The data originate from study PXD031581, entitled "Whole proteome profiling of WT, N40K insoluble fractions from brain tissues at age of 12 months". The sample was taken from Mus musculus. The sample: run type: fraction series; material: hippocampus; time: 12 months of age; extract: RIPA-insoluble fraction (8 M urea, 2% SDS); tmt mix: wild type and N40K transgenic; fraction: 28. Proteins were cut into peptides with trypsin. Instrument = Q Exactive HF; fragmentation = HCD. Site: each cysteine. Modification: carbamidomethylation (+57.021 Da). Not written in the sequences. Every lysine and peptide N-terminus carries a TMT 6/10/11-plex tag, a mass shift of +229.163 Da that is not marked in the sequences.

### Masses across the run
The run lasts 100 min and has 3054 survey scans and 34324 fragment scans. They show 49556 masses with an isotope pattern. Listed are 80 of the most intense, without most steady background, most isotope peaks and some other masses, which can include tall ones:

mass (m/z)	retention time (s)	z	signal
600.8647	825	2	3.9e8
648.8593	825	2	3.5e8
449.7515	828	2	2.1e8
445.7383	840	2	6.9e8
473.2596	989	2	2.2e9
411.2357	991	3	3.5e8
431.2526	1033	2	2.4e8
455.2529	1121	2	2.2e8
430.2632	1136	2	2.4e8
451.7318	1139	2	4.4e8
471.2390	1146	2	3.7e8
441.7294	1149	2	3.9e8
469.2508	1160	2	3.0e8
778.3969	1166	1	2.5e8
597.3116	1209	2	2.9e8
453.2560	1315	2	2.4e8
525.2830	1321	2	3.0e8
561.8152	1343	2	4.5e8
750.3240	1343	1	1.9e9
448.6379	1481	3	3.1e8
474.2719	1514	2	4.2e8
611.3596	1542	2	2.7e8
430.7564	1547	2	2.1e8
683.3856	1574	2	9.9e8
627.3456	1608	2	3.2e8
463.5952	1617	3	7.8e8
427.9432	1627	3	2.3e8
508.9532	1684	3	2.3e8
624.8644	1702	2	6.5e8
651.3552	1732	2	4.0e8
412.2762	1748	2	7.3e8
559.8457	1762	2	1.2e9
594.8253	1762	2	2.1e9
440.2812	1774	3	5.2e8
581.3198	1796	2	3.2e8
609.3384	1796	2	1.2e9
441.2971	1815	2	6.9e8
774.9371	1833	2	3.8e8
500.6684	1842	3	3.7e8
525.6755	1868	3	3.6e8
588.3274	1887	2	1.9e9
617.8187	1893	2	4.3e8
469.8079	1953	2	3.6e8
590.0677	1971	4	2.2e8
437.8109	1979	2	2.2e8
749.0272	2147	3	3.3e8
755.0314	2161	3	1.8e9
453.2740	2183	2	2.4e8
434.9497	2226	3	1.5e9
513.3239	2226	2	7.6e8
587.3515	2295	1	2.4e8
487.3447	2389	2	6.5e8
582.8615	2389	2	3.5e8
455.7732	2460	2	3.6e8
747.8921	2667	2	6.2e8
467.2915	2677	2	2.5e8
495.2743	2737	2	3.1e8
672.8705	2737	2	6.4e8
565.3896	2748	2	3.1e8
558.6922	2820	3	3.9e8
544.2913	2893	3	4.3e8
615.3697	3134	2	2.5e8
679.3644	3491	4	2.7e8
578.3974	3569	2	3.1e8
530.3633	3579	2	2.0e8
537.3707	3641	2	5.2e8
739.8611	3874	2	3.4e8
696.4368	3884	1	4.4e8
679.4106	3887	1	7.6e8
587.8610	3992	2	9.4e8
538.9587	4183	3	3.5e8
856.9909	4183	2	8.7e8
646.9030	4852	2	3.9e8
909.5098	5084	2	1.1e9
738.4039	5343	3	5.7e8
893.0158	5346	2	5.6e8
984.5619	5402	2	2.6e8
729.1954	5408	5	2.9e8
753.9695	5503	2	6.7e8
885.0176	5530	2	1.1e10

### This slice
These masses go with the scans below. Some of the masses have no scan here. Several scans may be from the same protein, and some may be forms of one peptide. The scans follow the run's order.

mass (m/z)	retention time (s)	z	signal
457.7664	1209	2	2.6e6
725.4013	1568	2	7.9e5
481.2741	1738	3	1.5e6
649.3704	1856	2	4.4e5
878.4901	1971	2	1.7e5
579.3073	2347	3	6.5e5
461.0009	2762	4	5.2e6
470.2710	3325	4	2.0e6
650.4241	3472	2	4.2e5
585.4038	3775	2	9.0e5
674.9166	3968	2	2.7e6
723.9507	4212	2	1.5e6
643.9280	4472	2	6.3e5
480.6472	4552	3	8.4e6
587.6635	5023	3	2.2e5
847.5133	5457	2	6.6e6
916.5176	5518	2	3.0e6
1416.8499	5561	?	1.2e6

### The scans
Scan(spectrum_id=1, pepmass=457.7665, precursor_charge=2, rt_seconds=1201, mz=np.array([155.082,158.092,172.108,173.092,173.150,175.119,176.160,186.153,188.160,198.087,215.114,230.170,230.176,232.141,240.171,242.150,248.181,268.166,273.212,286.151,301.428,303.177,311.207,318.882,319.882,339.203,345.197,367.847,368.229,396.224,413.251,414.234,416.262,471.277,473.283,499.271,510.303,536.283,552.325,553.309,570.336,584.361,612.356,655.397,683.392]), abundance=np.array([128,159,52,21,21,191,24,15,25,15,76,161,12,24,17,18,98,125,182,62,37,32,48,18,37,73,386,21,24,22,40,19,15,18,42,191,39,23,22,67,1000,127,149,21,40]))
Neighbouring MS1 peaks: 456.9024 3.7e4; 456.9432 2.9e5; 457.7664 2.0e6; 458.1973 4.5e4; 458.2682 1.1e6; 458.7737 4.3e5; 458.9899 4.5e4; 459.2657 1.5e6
Peak annotations: 570.34 -> y6, 345.20 -> b1, 499.27 -> b3, 175.12 -> y1, 230.17 -> tag ion, 158.09 -> y1-NH3, 612.36 -> b4, 155.08 -> internal-PG, 584.36 -> a4, 268.17 -> internal-PGL, 215.11 -> y2-NH3, 339.20 -> internal-PGLA, 553.31 -> y6-NH3, 286.15 -> y3-NH3, 473.28 -> y5, 683.39 -> b5, 303.18 -> y3, 232.14 -> y2, 396.22 -> internal-PGLAG, 655.40 -> a5, 471.28 -> a3, 242.15 -> internal-GLA, 416.26 -> y4
Matches:
#1 DPGLAGR, almost certain

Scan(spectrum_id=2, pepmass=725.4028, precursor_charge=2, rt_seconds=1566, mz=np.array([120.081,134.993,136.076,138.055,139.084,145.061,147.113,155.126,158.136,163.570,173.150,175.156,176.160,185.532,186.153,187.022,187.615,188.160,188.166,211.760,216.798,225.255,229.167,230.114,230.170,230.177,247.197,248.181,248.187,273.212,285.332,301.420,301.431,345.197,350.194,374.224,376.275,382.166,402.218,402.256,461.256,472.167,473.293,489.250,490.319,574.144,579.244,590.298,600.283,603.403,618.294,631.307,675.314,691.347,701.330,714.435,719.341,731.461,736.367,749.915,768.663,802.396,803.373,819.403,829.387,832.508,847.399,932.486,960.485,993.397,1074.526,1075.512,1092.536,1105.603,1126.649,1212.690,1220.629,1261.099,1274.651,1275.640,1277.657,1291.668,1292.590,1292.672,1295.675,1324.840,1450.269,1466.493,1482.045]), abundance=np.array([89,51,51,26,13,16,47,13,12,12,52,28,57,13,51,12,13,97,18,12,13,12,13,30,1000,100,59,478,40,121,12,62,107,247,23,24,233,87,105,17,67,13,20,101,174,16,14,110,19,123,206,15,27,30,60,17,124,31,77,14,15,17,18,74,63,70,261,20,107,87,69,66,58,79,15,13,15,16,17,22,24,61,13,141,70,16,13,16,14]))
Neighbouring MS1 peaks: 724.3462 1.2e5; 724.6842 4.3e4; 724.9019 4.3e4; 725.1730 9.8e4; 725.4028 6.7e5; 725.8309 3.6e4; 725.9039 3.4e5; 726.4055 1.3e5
Peak annotations: 230.17 -> tag ion, 847.40 -> b6, 345.20 -> b1, 376.28 -> y1, 618.29 -> b4, 490.32 -> y2, 719.34 -> b5, 603.40 -> y3, 590.30 -> a4, 960.49 -> b7, 402.22 -> b2, 489.25 -> b3, 1105.60 -> y8, 819.40 -> a6, 832.51 -> y5, 1074.53 -> b8, 461.26 -> a3, 829.39 -> b6-H2O, 701.33 -> b5-H2O, 731.46 -> y4, 691.35 -> a5, 374.22 -> a2, 932.49 -> a7, 473.29 -> y2-NH3, 600.28 -> b4-H2O, 714.44 -> y4-NH3
Matches:
#1 N[Deamidated]GSETQLNK, almost certain

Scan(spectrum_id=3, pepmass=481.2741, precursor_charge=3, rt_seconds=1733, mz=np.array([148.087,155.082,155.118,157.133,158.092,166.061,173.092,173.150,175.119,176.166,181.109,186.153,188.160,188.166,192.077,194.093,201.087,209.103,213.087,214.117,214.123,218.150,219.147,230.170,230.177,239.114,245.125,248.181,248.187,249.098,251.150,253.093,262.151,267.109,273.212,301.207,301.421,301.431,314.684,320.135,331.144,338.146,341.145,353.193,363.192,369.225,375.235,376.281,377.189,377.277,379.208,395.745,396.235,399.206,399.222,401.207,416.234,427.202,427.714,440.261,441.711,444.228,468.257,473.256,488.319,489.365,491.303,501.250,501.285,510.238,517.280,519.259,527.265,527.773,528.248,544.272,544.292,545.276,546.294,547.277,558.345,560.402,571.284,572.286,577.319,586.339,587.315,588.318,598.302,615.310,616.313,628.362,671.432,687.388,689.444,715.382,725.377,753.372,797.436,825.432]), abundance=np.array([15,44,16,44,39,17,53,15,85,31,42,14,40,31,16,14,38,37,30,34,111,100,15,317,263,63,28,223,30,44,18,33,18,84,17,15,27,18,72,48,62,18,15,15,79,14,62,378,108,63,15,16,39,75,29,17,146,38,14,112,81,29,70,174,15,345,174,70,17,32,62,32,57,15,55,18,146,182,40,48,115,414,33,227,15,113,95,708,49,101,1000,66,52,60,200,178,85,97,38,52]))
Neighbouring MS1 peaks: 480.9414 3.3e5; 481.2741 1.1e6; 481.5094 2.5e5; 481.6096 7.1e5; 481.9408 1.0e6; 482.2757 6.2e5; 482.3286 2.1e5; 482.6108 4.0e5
Peak annotations: 230.17 -> tag ion, 715.38 -> b5, 473.26 -> b3, 491.30 -> y2, 416.23 -> b2, 558.35 -> a4, 586.34 -> b4, 314.68 -> y3(2+), 628.36 -> y3, 687.39 -> a5, 273.21 -> a1, 301.21 -> b1
Matches:
#1 ADGLEVHDK, almost certain

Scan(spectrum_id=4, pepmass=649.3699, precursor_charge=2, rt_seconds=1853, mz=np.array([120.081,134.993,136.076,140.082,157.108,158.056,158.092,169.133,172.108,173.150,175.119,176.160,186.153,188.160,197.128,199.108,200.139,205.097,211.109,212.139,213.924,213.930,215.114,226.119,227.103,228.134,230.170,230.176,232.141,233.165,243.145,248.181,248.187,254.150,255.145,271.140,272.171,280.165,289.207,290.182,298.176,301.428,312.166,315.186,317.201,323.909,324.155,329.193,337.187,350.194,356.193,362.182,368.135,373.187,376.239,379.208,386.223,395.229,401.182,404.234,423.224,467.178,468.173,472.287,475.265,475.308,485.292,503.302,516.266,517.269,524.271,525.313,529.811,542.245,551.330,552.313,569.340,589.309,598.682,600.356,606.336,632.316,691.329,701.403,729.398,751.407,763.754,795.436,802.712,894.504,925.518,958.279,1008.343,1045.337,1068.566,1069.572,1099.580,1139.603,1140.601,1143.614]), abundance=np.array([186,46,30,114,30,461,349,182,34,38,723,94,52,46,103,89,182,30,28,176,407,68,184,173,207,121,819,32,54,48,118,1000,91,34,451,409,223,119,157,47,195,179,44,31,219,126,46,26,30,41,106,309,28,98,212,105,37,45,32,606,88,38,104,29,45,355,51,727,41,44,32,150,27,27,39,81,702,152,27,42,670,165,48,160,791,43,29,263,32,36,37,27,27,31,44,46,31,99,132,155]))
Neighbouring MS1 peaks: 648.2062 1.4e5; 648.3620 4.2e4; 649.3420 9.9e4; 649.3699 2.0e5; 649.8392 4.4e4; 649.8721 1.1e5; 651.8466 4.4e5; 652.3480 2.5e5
Peak annotations: 230.17 -> tag ion, 729.40 -> b5, 503.30 -> b3, 175.12 -> y1, 569.34 -> y5, 404.23 -> b2, 255.15 -> y2-NH3, 475.31 -> a3, 158.09 -> y1-NH3, 795.44 -> y7, 272.17 -> y2, 317.20 -> b1, 376.24 -> a2, 298.18 -> internal-PVT, 701.40 -> a5, 289.21 -> a1, 280.17 -> internal-PVT-H2O, 356.19 -> y3-NH3, 423.22 -> internal-VPEP, 552.31 -> y5-NH3, 485.29 -> b3-H2O, 324.16 -> internal-PEP, 395.23 -> internal-PVTP, 600.36 -> b4, 551.33 -> y5-H2O, 386.22 -> b2-H2O, 925.52 -> b7, 894.50 -> y8, 524.27 -> internal-PEPVT, 157.11 -> y1-H2O, 472.29 -> y4
Matches:
#1 SSVPEPVTPR, almost certain

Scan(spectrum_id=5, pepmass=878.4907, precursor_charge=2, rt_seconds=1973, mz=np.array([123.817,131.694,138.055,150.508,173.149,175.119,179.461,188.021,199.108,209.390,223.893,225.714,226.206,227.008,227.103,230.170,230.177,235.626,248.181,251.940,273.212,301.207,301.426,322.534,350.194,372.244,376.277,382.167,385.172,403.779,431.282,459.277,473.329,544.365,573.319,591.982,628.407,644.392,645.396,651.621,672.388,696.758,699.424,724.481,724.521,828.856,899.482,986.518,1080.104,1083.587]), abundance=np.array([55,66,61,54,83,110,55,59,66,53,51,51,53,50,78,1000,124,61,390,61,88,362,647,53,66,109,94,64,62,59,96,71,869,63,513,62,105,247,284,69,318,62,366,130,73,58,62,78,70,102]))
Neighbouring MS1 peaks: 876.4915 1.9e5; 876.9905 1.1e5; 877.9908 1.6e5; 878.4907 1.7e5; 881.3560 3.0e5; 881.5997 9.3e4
Peak annotations: 230.17 -> tag ion, 473.33 -> y2, 573.32 -> b5, 699.42 -> y4, 301.21 -> b1, 672.39 -> b6, 645.40 -> a6 13C, 644.39 -> a6, 372.24 -> b2, 1083.59 -> y8, 431.28 -> a3, 376.28 -> y1, 273.21 -> a1, 459.28 -> b3, 385.17 -> internal-PESA
Matches:
#1 AASGGVPESAPEPK selected as M+1, almost certain

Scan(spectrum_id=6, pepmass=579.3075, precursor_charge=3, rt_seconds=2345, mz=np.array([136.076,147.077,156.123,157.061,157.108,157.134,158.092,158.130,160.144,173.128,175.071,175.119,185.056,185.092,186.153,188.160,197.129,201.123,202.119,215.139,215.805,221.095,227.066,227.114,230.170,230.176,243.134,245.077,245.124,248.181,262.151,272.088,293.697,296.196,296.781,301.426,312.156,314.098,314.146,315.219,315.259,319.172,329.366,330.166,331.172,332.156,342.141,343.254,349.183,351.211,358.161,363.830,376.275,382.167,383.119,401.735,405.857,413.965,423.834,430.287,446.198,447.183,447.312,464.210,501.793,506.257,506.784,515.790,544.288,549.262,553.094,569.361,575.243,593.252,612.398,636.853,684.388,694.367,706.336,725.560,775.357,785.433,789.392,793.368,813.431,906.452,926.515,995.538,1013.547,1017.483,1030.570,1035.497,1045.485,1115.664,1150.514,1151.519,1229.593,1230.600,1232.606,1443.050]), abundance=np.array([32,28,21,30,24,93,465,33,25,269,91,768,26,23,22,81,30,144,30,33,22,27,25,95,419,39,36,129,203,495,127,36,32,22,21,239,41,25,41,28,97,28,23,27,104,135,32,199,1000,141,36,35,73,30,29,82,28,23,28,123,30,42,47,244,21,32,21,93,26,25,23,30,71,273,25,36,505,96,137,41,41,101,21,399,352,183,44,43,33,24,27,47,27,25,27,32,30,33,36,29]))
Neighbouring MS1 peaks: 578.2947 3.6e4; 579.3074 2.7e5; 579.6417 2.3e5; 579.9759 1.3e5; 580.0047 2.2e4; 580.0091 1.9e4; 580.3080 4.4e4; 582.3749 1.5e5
Peak annotations: 349.18 -> y3, 175.12 -> y1, 684.39 -> b4-NH3, 158.09 -> y1-NH3, 230.17 -> tag ion, 793.37 -> y7, 813.43 -> b5-NH3, 593.25 -> y5, 173.13 -> internal-LS-CO, 464.21 -> y4, 245.12 -> y2-NH3, 343.25 -> b1, 906.45 -> y8, 201.12 -> internal-LS, 351.21 -> b4(2+), 706.34 -> y6, 332.16 -> y3-NH3, 245.08 -> internal-DE, 262.15 -> y2, 430.29 -> b2, 331.17 -> y3-H2O, 315.26 -> a1, 694.37 -> b10(2+), 515.79 -> b7(2+), 175.07 -> internal-SS, 575.24 -> y5-H2O, 1035.50 -> y9, 926.52 -> b6-NH3, 447.18 -> y4-NH3, 312.16 -> internal-ELS-H2O, 775.36 -> y7-H2O, 358.16 -> internal-DEL, 243.13 -> internal-EL, 636.85 -> b9(2+), 1013.55 -> b7-NH3, 215.14 -> internal-EL-CO, 1151.52 -> y10 13C, 293.70 -> b3(2+), 157.06 -> internal-SS-H2O, 446.20 -> y4-H2O, 569.36 -> b3-NH3, 147.08 -> internal-SS-CO, 330.17 -> internal-ELS, 1030.57 -> b7, 1150.51 -> y10, 227.07 -> internal-DE-H2O, 1017.48 -> y9-H2O, 157.11 -> y1-H2O, 506.78 -> b7-H2O(2+)
Matches:
#1 ISRDELSLEDSSR, almost certain

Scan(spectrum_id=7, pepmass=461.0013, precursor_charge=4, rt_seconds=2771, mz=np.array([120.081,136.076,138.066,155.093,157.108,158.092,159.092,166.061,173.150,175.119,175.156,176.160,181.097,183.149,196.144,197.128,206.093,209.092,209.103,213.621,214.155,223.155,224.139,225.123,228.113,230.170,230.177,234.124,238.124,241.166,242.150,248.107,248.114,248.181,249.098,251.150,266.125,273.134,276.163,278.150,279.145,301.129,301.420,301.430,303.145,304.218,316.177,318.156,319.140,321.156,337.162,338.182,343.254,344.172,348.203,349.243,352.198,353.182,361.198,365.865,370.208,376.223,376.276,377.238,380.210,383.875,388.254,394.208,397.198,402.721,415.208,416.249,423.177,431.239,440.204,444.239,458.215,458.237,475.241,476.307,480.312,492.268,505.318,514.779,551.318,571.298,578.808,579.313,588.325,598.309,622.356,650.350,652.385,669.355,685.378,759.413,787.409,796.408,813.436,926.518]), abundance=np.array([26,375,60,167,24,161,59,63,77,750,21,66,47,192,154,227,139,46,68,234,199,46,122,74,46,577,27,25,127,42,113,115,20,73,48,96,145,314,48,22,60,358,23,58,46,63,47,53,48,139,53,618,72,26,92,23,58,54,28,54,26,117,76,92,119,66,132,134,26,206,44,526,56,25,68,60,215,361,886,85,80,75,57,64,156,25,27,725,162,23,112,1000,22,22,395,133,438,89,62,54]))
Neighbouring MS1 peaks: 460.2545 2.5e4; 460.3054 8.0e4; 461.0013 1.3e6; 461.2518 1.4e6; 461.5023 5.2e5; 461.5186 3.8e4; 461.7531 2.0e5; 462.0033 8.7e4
Peak annotations: 650.35 -> b3, 475.24 -> y3, 175.12 -> y1, 579.31 -> b2, 338.18 -> y2, 230.17 -> tag ion, 416.25 -> b1, 787.41 -> b4, 685.38 -> y5, 136.08 -> immonium Y, 458.24 -> b5(2+), 301.13 -> internal-HY, 273.13 -> internal-HY-CO, 458.22 -> y3-NH3, 214.16 -> internal-QL-CO, 588.33 -> y4, 158.09 -> y1-NH3, 551.32 -> a2, 266.13 -> internal-HQ, 321.16 -> y2-NH3, 394.21 -> b4(2+), 759.41 -> a4, 388.25 -> a1, 238.12 -> y3(2+), 242.15 -> internal-QL, 622.36 -> a3, 251.15 -> internal-IH, 348.20 -> internal-PIH, 796.41 -> y6-NH3, 209.10 -> internal-AH, 514.78 -> b6(2+), 813.44 -> y6, 159.09 -> immonium W, 352.20 -> y8(3+), 926.52 -> y7, 337.16 -> internal-AHQ, 223.16 -> internal-IH-CO, 578.81 -> b7(2+), 370.21 -> internal-QLQ, 571.30 -> y4-NH3, 157.11 -> y1-H2O
Matches:
#1 WYAHQLQPIHYR, almost certain

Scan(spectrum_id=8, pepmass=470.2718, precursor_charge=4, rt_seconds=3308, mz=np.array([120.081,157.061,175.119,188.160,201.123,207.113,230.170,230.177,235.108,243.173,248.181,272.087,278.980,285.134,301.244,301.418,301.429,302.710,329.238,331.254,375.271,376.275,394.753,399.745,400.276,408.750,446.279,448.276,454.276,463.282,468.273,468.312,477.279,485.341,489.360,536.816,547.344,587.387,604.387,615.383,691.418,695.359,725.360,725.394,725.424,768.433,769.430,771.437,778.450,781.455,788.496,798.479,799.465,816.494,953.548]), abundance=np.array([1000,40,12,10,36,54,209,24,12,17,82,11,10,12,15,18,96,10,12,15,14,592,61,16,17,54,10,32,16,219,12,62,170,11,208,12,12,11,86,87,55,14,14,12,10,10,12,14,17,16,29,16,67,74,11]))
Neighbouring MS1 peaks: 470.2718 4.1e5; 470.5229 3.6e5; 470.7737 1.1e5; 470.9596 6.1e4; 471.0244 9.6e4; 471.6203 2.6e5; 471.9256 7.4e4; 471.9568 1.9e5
Peak annotations: 120.08 -> immonium F, 376.28 -> y1, 230.17 -> tag ion, 489.36 -> y2, 477.28 -> b6(2+), 615.38 -> b3-NH3, 604.39 -> y3, 816.49 -> b5, 799.47 -> b5-NH3, 468.31 -> b2-NH3, 691.42 -> y4, 408.75 -> b5(2+), 207.11 -> internal-FS-CO, 788.50 -> a5, 243.17 -> b2(2+), 778.45 -> y5, 798.48 -> b5-H2O, 399.75 -> b5-H2O(2+), 301.24 -> a1, 695.36 -> b10(2+), 468.27 -> b6-H2O(2+), 285.13 -> internal-HF, 235.11 -> internal-FS, 329.24 -> b1, 485.34 -> b2, 953.55 -> b6
Matches:
#1 VRFPSHFSSDLK, almost certain

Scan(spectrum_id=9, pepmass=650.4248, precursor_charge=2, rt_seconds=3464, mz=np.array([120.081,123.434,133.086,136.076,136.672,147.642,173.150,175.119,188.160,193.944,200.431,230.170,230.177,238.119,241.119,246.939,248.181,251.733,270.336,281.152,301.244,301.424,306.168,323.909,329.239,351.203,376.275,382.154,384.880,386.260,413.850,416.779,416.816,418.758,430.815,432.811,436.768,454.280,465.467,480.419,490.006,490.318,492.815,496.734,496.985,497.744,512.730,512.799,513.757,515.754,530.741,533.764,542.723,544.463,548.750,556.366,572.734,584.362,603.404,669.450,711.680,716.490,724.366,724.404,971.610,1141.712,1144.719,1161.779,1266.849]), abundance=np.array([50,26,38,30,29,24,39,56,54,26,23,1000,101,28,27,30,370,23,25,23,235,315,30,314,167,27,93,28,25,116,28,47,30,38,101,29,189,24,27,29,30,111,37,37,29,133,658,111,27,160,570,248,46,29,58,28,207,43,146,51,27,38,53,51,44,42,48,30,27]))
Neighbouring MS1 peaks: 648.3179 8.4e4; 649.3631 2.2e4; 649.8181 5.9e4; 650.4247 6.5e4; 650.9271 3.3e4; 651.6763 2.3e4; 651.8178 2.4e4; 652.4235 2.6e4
Peak annotations: 230.17 -> tag ion, 301.24 -> a1, 329.24 -> b1, 603.40 -> y3, 386.26 -> b2, 490.32 -> y2, 376.28 -> y1, 971.61 -> y7, 584.36 -> b4, 716.49 -> y4, 556.37 -> a4
Matches:
#1 VGPTILNK, highly likely

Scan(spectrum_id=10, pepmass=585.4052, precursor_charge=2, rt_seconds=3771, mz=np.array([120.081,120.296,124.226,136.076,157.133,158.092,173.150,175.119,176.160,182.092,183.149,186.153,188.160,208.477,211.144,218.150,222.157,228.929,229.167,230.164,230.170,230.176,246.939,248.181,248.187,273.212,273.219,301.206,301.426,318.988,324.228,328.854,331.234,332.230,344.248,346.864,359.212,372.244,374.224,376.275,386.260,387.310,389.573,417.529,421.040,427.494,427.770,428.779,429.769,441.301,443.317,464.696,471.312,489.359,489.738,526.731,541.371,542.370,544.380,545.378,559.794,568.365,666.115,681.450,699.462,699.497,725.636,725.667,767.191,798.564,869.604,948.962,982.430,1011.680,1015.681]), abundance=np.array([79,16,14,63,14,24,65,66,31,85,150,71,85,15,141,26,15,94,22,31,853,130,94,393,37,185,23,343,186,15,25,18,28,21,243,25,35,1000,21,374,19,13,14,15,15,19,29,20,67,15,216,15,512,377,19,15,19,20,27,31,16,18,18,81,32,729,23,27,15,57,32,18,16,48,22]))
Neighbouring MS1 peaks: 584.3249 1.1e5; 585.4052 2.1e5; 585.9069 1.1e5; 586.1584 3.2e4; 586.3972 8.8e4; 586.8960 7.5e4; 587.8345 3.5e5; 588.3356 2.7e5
Peak annotations: 372.24 -> b2, 230.17 -> tag ion, 699.50 -> y4, 471.31 -> b3, 489.36 -> y2, 376.28 -> y1, 301.21 -> b1, 344.25 -> a2, 443.32 -> a3, 273.21 -> a1, 183.15 -> internal-PI-CO, 211.14 -> internal-PI, 681.45 -> b5, 798.56 -> y5, 869.60 -> y6, 324.23 -> internal-PIL, 568.37 -> b4
Matches:
#1 AAVPILK, highly likely

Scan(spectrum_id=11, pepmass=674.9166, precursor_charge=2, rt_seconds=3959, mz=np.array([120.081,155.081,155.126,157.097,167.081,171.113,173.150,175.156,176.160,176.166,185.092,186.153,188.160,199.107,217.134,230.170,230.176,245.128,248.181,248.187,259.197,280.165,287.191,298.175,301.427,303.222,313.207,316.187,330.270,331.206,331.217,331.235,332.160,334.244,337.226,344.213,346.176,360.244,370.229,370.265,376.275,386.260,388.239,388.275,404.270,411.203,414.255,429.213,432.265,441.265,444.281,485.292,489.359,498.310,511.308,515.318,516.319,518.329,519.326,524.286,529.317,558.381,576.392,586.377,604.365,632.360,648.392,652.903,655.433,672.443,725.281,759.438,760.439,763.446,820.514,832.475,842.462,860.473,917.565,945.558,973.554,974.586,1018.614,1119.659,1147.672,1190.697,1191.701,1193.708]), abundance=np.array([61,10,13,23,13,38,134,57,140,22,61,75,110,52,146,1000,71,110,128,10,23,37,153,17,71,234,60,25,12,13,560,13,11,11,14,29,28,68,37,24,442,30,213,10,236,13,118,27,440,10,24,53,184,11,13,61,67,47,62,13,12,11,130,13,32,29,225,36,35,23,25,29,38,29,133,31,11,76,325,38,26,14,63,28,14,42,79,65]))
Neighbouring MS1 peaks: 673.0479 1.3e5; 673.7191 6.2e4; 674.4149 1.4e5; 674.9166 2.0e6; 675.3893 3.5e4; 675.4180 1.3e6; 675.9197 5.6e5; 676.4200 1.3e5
Peak annotations: 230.17 -> tag ion, 331.22 -> b1, 376.28 -> y1, 432.27 -> b2, 917.57 -> y6, 404.27 -> a2, 303.22 -> a1, 489.36 -> y2, 217.13 -> internal-PF-CO, 820.51 -> y5, 576.39 -> y3, 414.26 -> b2-H2O, 245.13 -> internal-PF, 860.47 -> b6, 1018.61 -> y7, 120.08 -> immonium F, 185.09 -> internal-PS, 199.11 -> internal-TP, 171.11 -> internal-TP-CO, 945.56 -> a7, 280.17 -> internal-PSL-H2O, 655.43 -> y4-H2O, 832.48 -> a6, 346.18 -> internal-TPF, 429.21 -> internal-PFPS, 973.55 -> b7, 157.10 -> internal-PS-CO, 298.18 -> internal-PSL, 337.23 -> y4(2+), 511.31 -> b3-H2O, 167.08 -> internal-PS-H2O, 529.32 -> b3, 332.16 -> internal-FPS, 558.38 -> y3-H2O, 842.46 -> b6-H2O
Matches:
#1 TTPFPSLK, almost certain

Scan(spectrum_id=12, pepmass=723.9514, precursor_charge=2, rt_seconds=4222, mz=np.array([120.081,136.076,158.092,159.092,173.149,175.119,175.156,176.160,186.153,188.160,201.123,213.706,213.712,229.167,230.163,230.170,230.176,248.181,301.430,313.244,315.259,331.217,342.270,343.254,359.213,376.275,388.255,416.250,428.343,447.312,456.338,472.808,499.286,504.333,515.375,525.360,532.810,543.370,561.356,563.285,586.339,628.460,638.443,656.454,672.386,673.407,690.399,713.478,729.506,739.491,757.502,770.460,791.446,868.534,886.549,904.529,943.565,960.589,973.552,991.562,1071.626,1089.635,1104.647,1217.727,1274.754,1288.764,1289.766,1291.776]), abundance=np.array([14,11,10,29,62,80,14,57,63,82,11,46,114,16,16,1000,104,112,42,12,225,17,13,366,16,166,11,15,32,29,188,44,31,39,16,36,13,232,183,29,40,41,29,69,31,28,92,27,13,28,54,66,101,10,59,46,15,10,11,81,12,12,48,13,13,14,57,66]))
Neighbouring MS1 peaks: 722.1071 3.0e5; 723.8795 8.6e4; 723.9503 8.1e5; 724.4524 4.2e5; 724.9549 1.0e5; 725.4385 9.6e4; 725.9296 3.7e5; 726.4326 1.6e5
Peak annotations: 230.17 -> tag ion, 343.25 -> b1, 543.37 -> b3, 315.26 -> a1, 456.34 -> b2, 561.36 -> y3, 376.28 -> y1, 791.45 -> y5, 690.40 -> y4, 991.56 -> y7, 656.45 -> b4, 886.55 -> b6, 757.50 -> b5, 1104.65 -> y8, 904.53 -> y6, 628.46 -> a4, 504.33 -> y2, 525.36 -> b3-H2O, 428.34 -> a2, 672.39 -> y4-H2O, 638.44 -> b4-H2O, 739.49 -> b5-H2O, 515.38 -> a3, 943.57 -> b7, 729.51 -> a5, 1071.63 -> b8, 201.12 -> internal-LS, 973.55 -> y7-H2O, 868.53 -> b6-H2O
Matches:
#1 LLSLTEGQK, almost certain

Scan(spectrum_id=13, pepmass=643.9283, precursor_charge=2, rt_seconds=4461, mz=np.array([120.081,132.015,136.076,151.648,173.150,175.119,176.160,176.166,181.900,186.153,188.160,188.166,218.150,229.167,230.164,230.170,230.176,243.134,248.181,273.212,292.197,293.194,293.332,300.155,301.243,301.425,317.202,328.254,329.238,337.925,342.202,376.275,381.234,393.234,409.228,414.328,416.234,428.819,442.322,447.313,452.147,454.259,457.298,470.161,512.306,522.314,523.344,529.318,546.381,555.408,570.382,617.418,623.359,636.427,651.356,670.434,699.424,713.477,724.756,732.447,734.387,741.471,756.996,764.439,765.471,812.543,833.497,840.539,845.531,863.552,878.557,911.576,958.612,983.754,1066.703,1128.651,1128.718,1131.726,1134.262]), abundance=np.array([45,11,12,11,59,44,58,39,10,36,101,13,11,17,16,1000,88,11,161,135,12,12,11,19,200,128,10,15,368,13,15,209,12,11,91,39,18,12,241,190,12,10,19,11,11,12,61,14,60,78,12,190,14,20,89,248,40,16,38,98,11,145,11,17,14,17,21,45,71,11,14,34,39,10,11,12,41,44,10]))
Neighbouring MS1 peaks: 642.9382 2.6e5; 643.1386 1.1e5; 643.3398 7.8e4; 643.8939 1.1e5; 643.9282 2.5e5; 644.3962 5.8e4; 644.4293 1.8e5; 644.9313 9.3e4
Peak annotations: 230.17 -> tag ion, 329.24 -> b1, 670.43 -> b4, 442.32 -> b2, 376.28 -> y1, 301.24 -> a1, 447.31 -> y2, 617.42 -> y4, 741.47 -> b5, 732.45 -> y5, 555.41 -> b3, 845.53 -> y6, 546.38 -> y3, 840.54 -> b6, 958.61 -> y7, 414.33 -> a2, 911.58 -> b7, 300.16 -> internal-LDA, 812.54 -> a6, 713.48 -> a5, 342.20 -> internal-ILD
Matches:
#1 VILDAVAK, almost certain

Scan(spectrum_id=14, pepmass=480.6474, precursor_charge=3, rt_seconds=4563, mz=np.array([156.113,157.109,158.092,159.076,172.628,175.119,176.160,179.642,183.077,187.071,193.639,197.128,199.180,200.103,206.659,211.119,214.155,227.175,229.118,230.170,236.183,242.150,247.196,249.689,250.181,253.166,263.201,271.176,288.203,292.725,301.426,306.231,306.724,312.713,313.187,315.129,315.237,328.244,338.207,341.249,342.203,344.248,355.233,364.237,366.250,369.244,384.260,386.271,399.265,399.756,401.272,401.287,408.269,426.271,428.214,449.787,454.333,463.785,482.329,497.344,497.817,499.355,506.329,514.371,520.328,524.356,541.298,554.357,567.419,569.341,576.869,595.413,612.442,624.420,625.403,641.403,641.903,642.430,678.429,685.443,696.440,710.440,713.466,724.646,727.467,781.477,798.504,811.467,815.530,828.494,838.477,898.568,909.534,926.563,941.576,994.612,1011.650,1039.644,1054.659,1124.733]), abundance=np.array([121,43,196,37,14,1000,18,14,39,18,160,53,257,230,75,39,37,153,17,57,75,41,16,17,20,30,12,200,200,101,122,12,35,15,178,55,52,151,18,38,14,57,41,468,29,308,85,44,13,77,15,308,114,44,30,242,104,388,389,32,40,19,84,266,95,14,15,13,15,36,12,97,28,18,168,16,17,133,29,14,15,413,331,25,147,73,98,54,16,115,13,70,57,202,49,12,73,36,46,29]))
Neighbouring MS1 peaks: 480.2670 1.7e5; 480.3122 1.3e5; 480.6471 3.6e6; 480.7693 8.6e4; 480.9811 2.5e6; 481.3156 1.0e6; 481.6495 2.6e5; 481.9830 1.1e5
Peak annotations: 175.12 -> y1, 482.33 -> b2-NH3, 401.29 -> y3, 288.20 -> y2, 271.18 -> y2-NH3, 158.09 -> y1-NH3, 313.19 -> internal-GALA, 193.64 -> b1(2+), 520.33 -> b8(2+), 384.26 -> y3-NH3, 1011.65 -> a8, 230.17 -> tag ion, 941.58 -> y9, 1054.66 -> y10, 386.27 -> b1, 157.11 -> y1-H2O, 355.23 -> b5-NH3(2+), 242.15 -> internal-GAL, 1039.64 -> b8, 250.18 -> b2(2+), 499.36 -> b2, 696.44 -> y6-H2O, 576.87 -> b9(2+)
Matches:
#1 RLVGALAELLR, about even

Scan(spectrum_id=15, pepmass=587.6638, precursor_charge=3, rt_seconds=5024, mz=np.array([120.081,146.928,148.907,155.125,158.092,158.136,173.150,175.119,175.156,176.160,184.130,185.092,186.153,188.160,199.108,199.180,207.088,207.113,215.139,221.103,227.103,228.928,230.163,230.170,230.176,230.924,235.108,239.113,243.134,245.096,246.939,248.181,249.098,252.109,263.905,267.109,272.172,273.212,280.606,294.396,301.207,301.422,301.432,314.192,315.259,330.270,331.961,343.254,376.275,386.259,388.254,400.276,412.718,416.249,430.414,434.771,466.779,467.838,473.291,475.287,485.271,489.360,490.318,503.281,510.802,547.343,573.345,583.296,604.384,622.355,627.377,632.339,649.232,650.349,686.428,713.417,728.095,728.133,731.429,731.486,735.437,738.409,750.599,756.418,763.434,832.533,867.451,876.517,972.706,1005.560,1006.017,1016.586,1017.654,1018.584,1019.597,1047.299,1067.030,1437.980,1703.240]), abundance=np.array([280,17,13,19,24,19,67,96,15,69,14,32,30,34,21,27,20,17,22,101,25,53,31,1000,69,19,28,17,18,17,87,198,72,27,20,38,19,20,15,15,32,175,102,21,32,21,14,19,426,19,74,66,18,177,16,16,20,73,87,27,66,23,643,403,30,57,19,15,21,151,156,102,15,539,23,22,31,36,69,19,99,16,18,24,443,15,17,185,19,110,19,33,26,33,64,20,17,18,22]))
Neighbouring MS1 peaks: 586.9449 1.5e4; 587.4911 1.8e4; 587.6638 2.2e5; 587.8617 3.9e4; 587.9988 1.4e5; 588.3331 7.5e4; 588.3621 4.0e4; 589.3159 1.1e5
Peak annotations: 230.17 -> tag ion, 490.32 -> y2, 650.35 -> b3, 763.43 -> b4, 376.28 -> y1, 503.28 -> b2, 120.08 -> immonium F, 876.52 -> b5, 416.25 -> b1, 627.38 -> y3, 622.36 -> a3, 1005.56 -> b6, 632.34 -> b3-H2O, 735.44 -> a4, 473.29 -> y2-NH3, 388.25 -> a1, 249.10 -> internal-EH-H2O, 485.27 -> b2-H2O, 267.11 -> internal-EH, 235.11 -> internal-SF, 475.29 -> a2, 252.11 -> internal-HN, 756.42 -> y4, 215.14 -> internal-LE-CO, 314.19 -> y3(2+), 243.13 -> internal-LE, 207.11 -> internal-SF-CO, 239.11 -> internal-EH-CO, 867.45 -> y5-H2O, 738.41 -> y4-H2O
Matches:
#1 WSFLLEEHNK, almost certain

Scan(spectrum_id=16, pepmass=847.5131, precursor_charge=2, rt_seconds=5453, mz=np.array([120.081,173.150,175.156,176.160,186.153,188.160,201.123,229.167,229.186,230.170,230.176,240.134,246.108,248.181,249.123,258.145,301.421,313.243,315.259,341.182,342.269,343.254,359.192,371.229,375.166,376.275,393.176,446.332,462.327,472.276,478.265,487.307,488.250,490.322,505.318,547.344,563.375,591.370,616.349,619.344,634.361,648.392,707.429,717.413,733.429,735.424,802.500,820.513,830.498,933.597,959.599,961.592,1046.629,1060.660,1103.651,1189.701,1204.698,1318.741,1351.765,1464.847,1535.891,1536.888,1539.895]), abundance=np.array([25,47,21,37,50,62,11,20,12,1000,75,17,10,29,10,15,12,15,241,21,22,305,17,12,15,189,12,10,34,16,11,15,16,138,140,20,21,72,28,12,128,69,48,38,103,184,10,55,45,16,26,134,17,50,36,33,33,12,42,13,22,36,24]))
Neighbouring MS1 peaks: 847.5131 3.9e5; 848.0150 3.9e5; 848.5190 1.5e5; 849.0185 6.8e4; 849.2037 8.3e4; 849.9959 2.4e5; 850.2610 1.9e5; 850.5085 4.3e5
Peak annotations: 230.17 -> tag ion, 343.25 -> b1, 315.26 -> a1, 376.28 -> y1, 735.42 -> b5, 505.32 -> y2, 490.32 -> b2, 961.59 -> b7, 634.36 -> y3, 733.43 -> y4, 591.37 -> b3, 648.39 -> b4, 1060.66 -> b8, 707.43 -> a5, 830.50 -> b6-H2O, 1351.77 -> y10, 717.41 -> b5-H2O, 1103.65 -> y8, 462.33 -> a2, 1204.70 -> y9, 1189.70 -> b9, 616.35 -> y3-H2O, 959.60 -> y6, 120.08 -> immonium F, 563.38 -> a3, 1046.63 -> y7, 240.13 -> internal-GSL-H2O, 359.19 -> internal-TGSL, 933.60 -> a7, 258.15 -> internal-GSL, 487.31 -> y2-H2O, 371.23 -> internal-GSLL, 1318.74 -> b10, 393.18 -> internal-FTGS, 201.12 -> internal-SL, 249.12 -> internal-FT, 246.11 -> internal-TGS
Matches:
#1 IFTGSLLVEEK, almost certain

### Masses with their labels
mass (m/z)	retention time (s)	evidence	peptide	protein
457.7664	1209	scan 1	DPGLAGR	Madd
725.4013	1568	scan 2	N[Deamidated]GSETQLNK	Madd
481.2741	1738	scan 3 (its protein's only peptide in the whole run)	ADGLEVHDK	Pdzrn4 (rests on one peptide)
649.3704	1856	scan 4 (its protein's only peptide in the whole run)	SSVPEPVTPR	Hcn3 (rests on one peptide)
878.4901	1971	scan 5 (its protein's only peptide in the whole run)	AASGGVPESAPEPK selected as M+1	Hcn3 (rests on one peptide)
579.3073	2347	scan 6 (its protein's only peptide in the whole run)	ISRDELSLEDSSR	Stim2 (rests on one peptide)
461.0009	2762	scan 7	WYAHQLQPIHYR	Madd
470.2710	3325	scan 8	VRFPSHFSSDLK	Prkaca (or a close relative)
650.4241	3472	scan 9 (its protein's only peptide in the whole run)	VGPTILNK	Flcn (rests on one peptide)
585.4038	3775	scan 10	AAVPILK	Smarcal1
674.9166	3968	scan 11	TTPFPSLK	Madd
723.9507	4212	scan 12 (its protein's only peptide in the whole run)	LLSLTEGQK	Focad (rests on one peptide)
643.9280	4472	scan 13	VILDAVAK	Smarcal1
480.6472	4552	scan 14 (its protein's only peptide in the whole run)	RLVGALAELLR (only a guess)	Il17re, if the peptide is right (rests on one peptide)
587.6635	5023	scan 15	WSFLLEEHNK	Smarcal1
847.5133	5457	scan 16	IFTGSLLVEEK	Madd
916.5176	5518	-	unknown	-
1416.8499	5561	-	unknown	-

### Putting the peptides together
- Scans 1, 2, 7, 11 and 16: 5 peptides of MAP kinase-activating death domain protein (Madd, Q80U28). These scans cover residues 225-235, 581-592, 876-883, 1070-1076 and 1497-1505 of its 1577 residues.
- Scans 4 and 5: 2 peptides of Potassium/sodium hyperpolarization-activated cyclic nucleotide-gated channel 3 (Hcn3, O88705). These scans cover residues 31-44 and 762-771 of its 779 residues.
- Scans 10, 13 and 15: 3 peptides of SWI/SNF-related matrix-associated actin-dependent regulator of chromatin subfamily A-like protein 1 (Smarcal1, Q8BJL0). These scans cover residues 331-340, 523-529 and 694-701 of its 910 residues.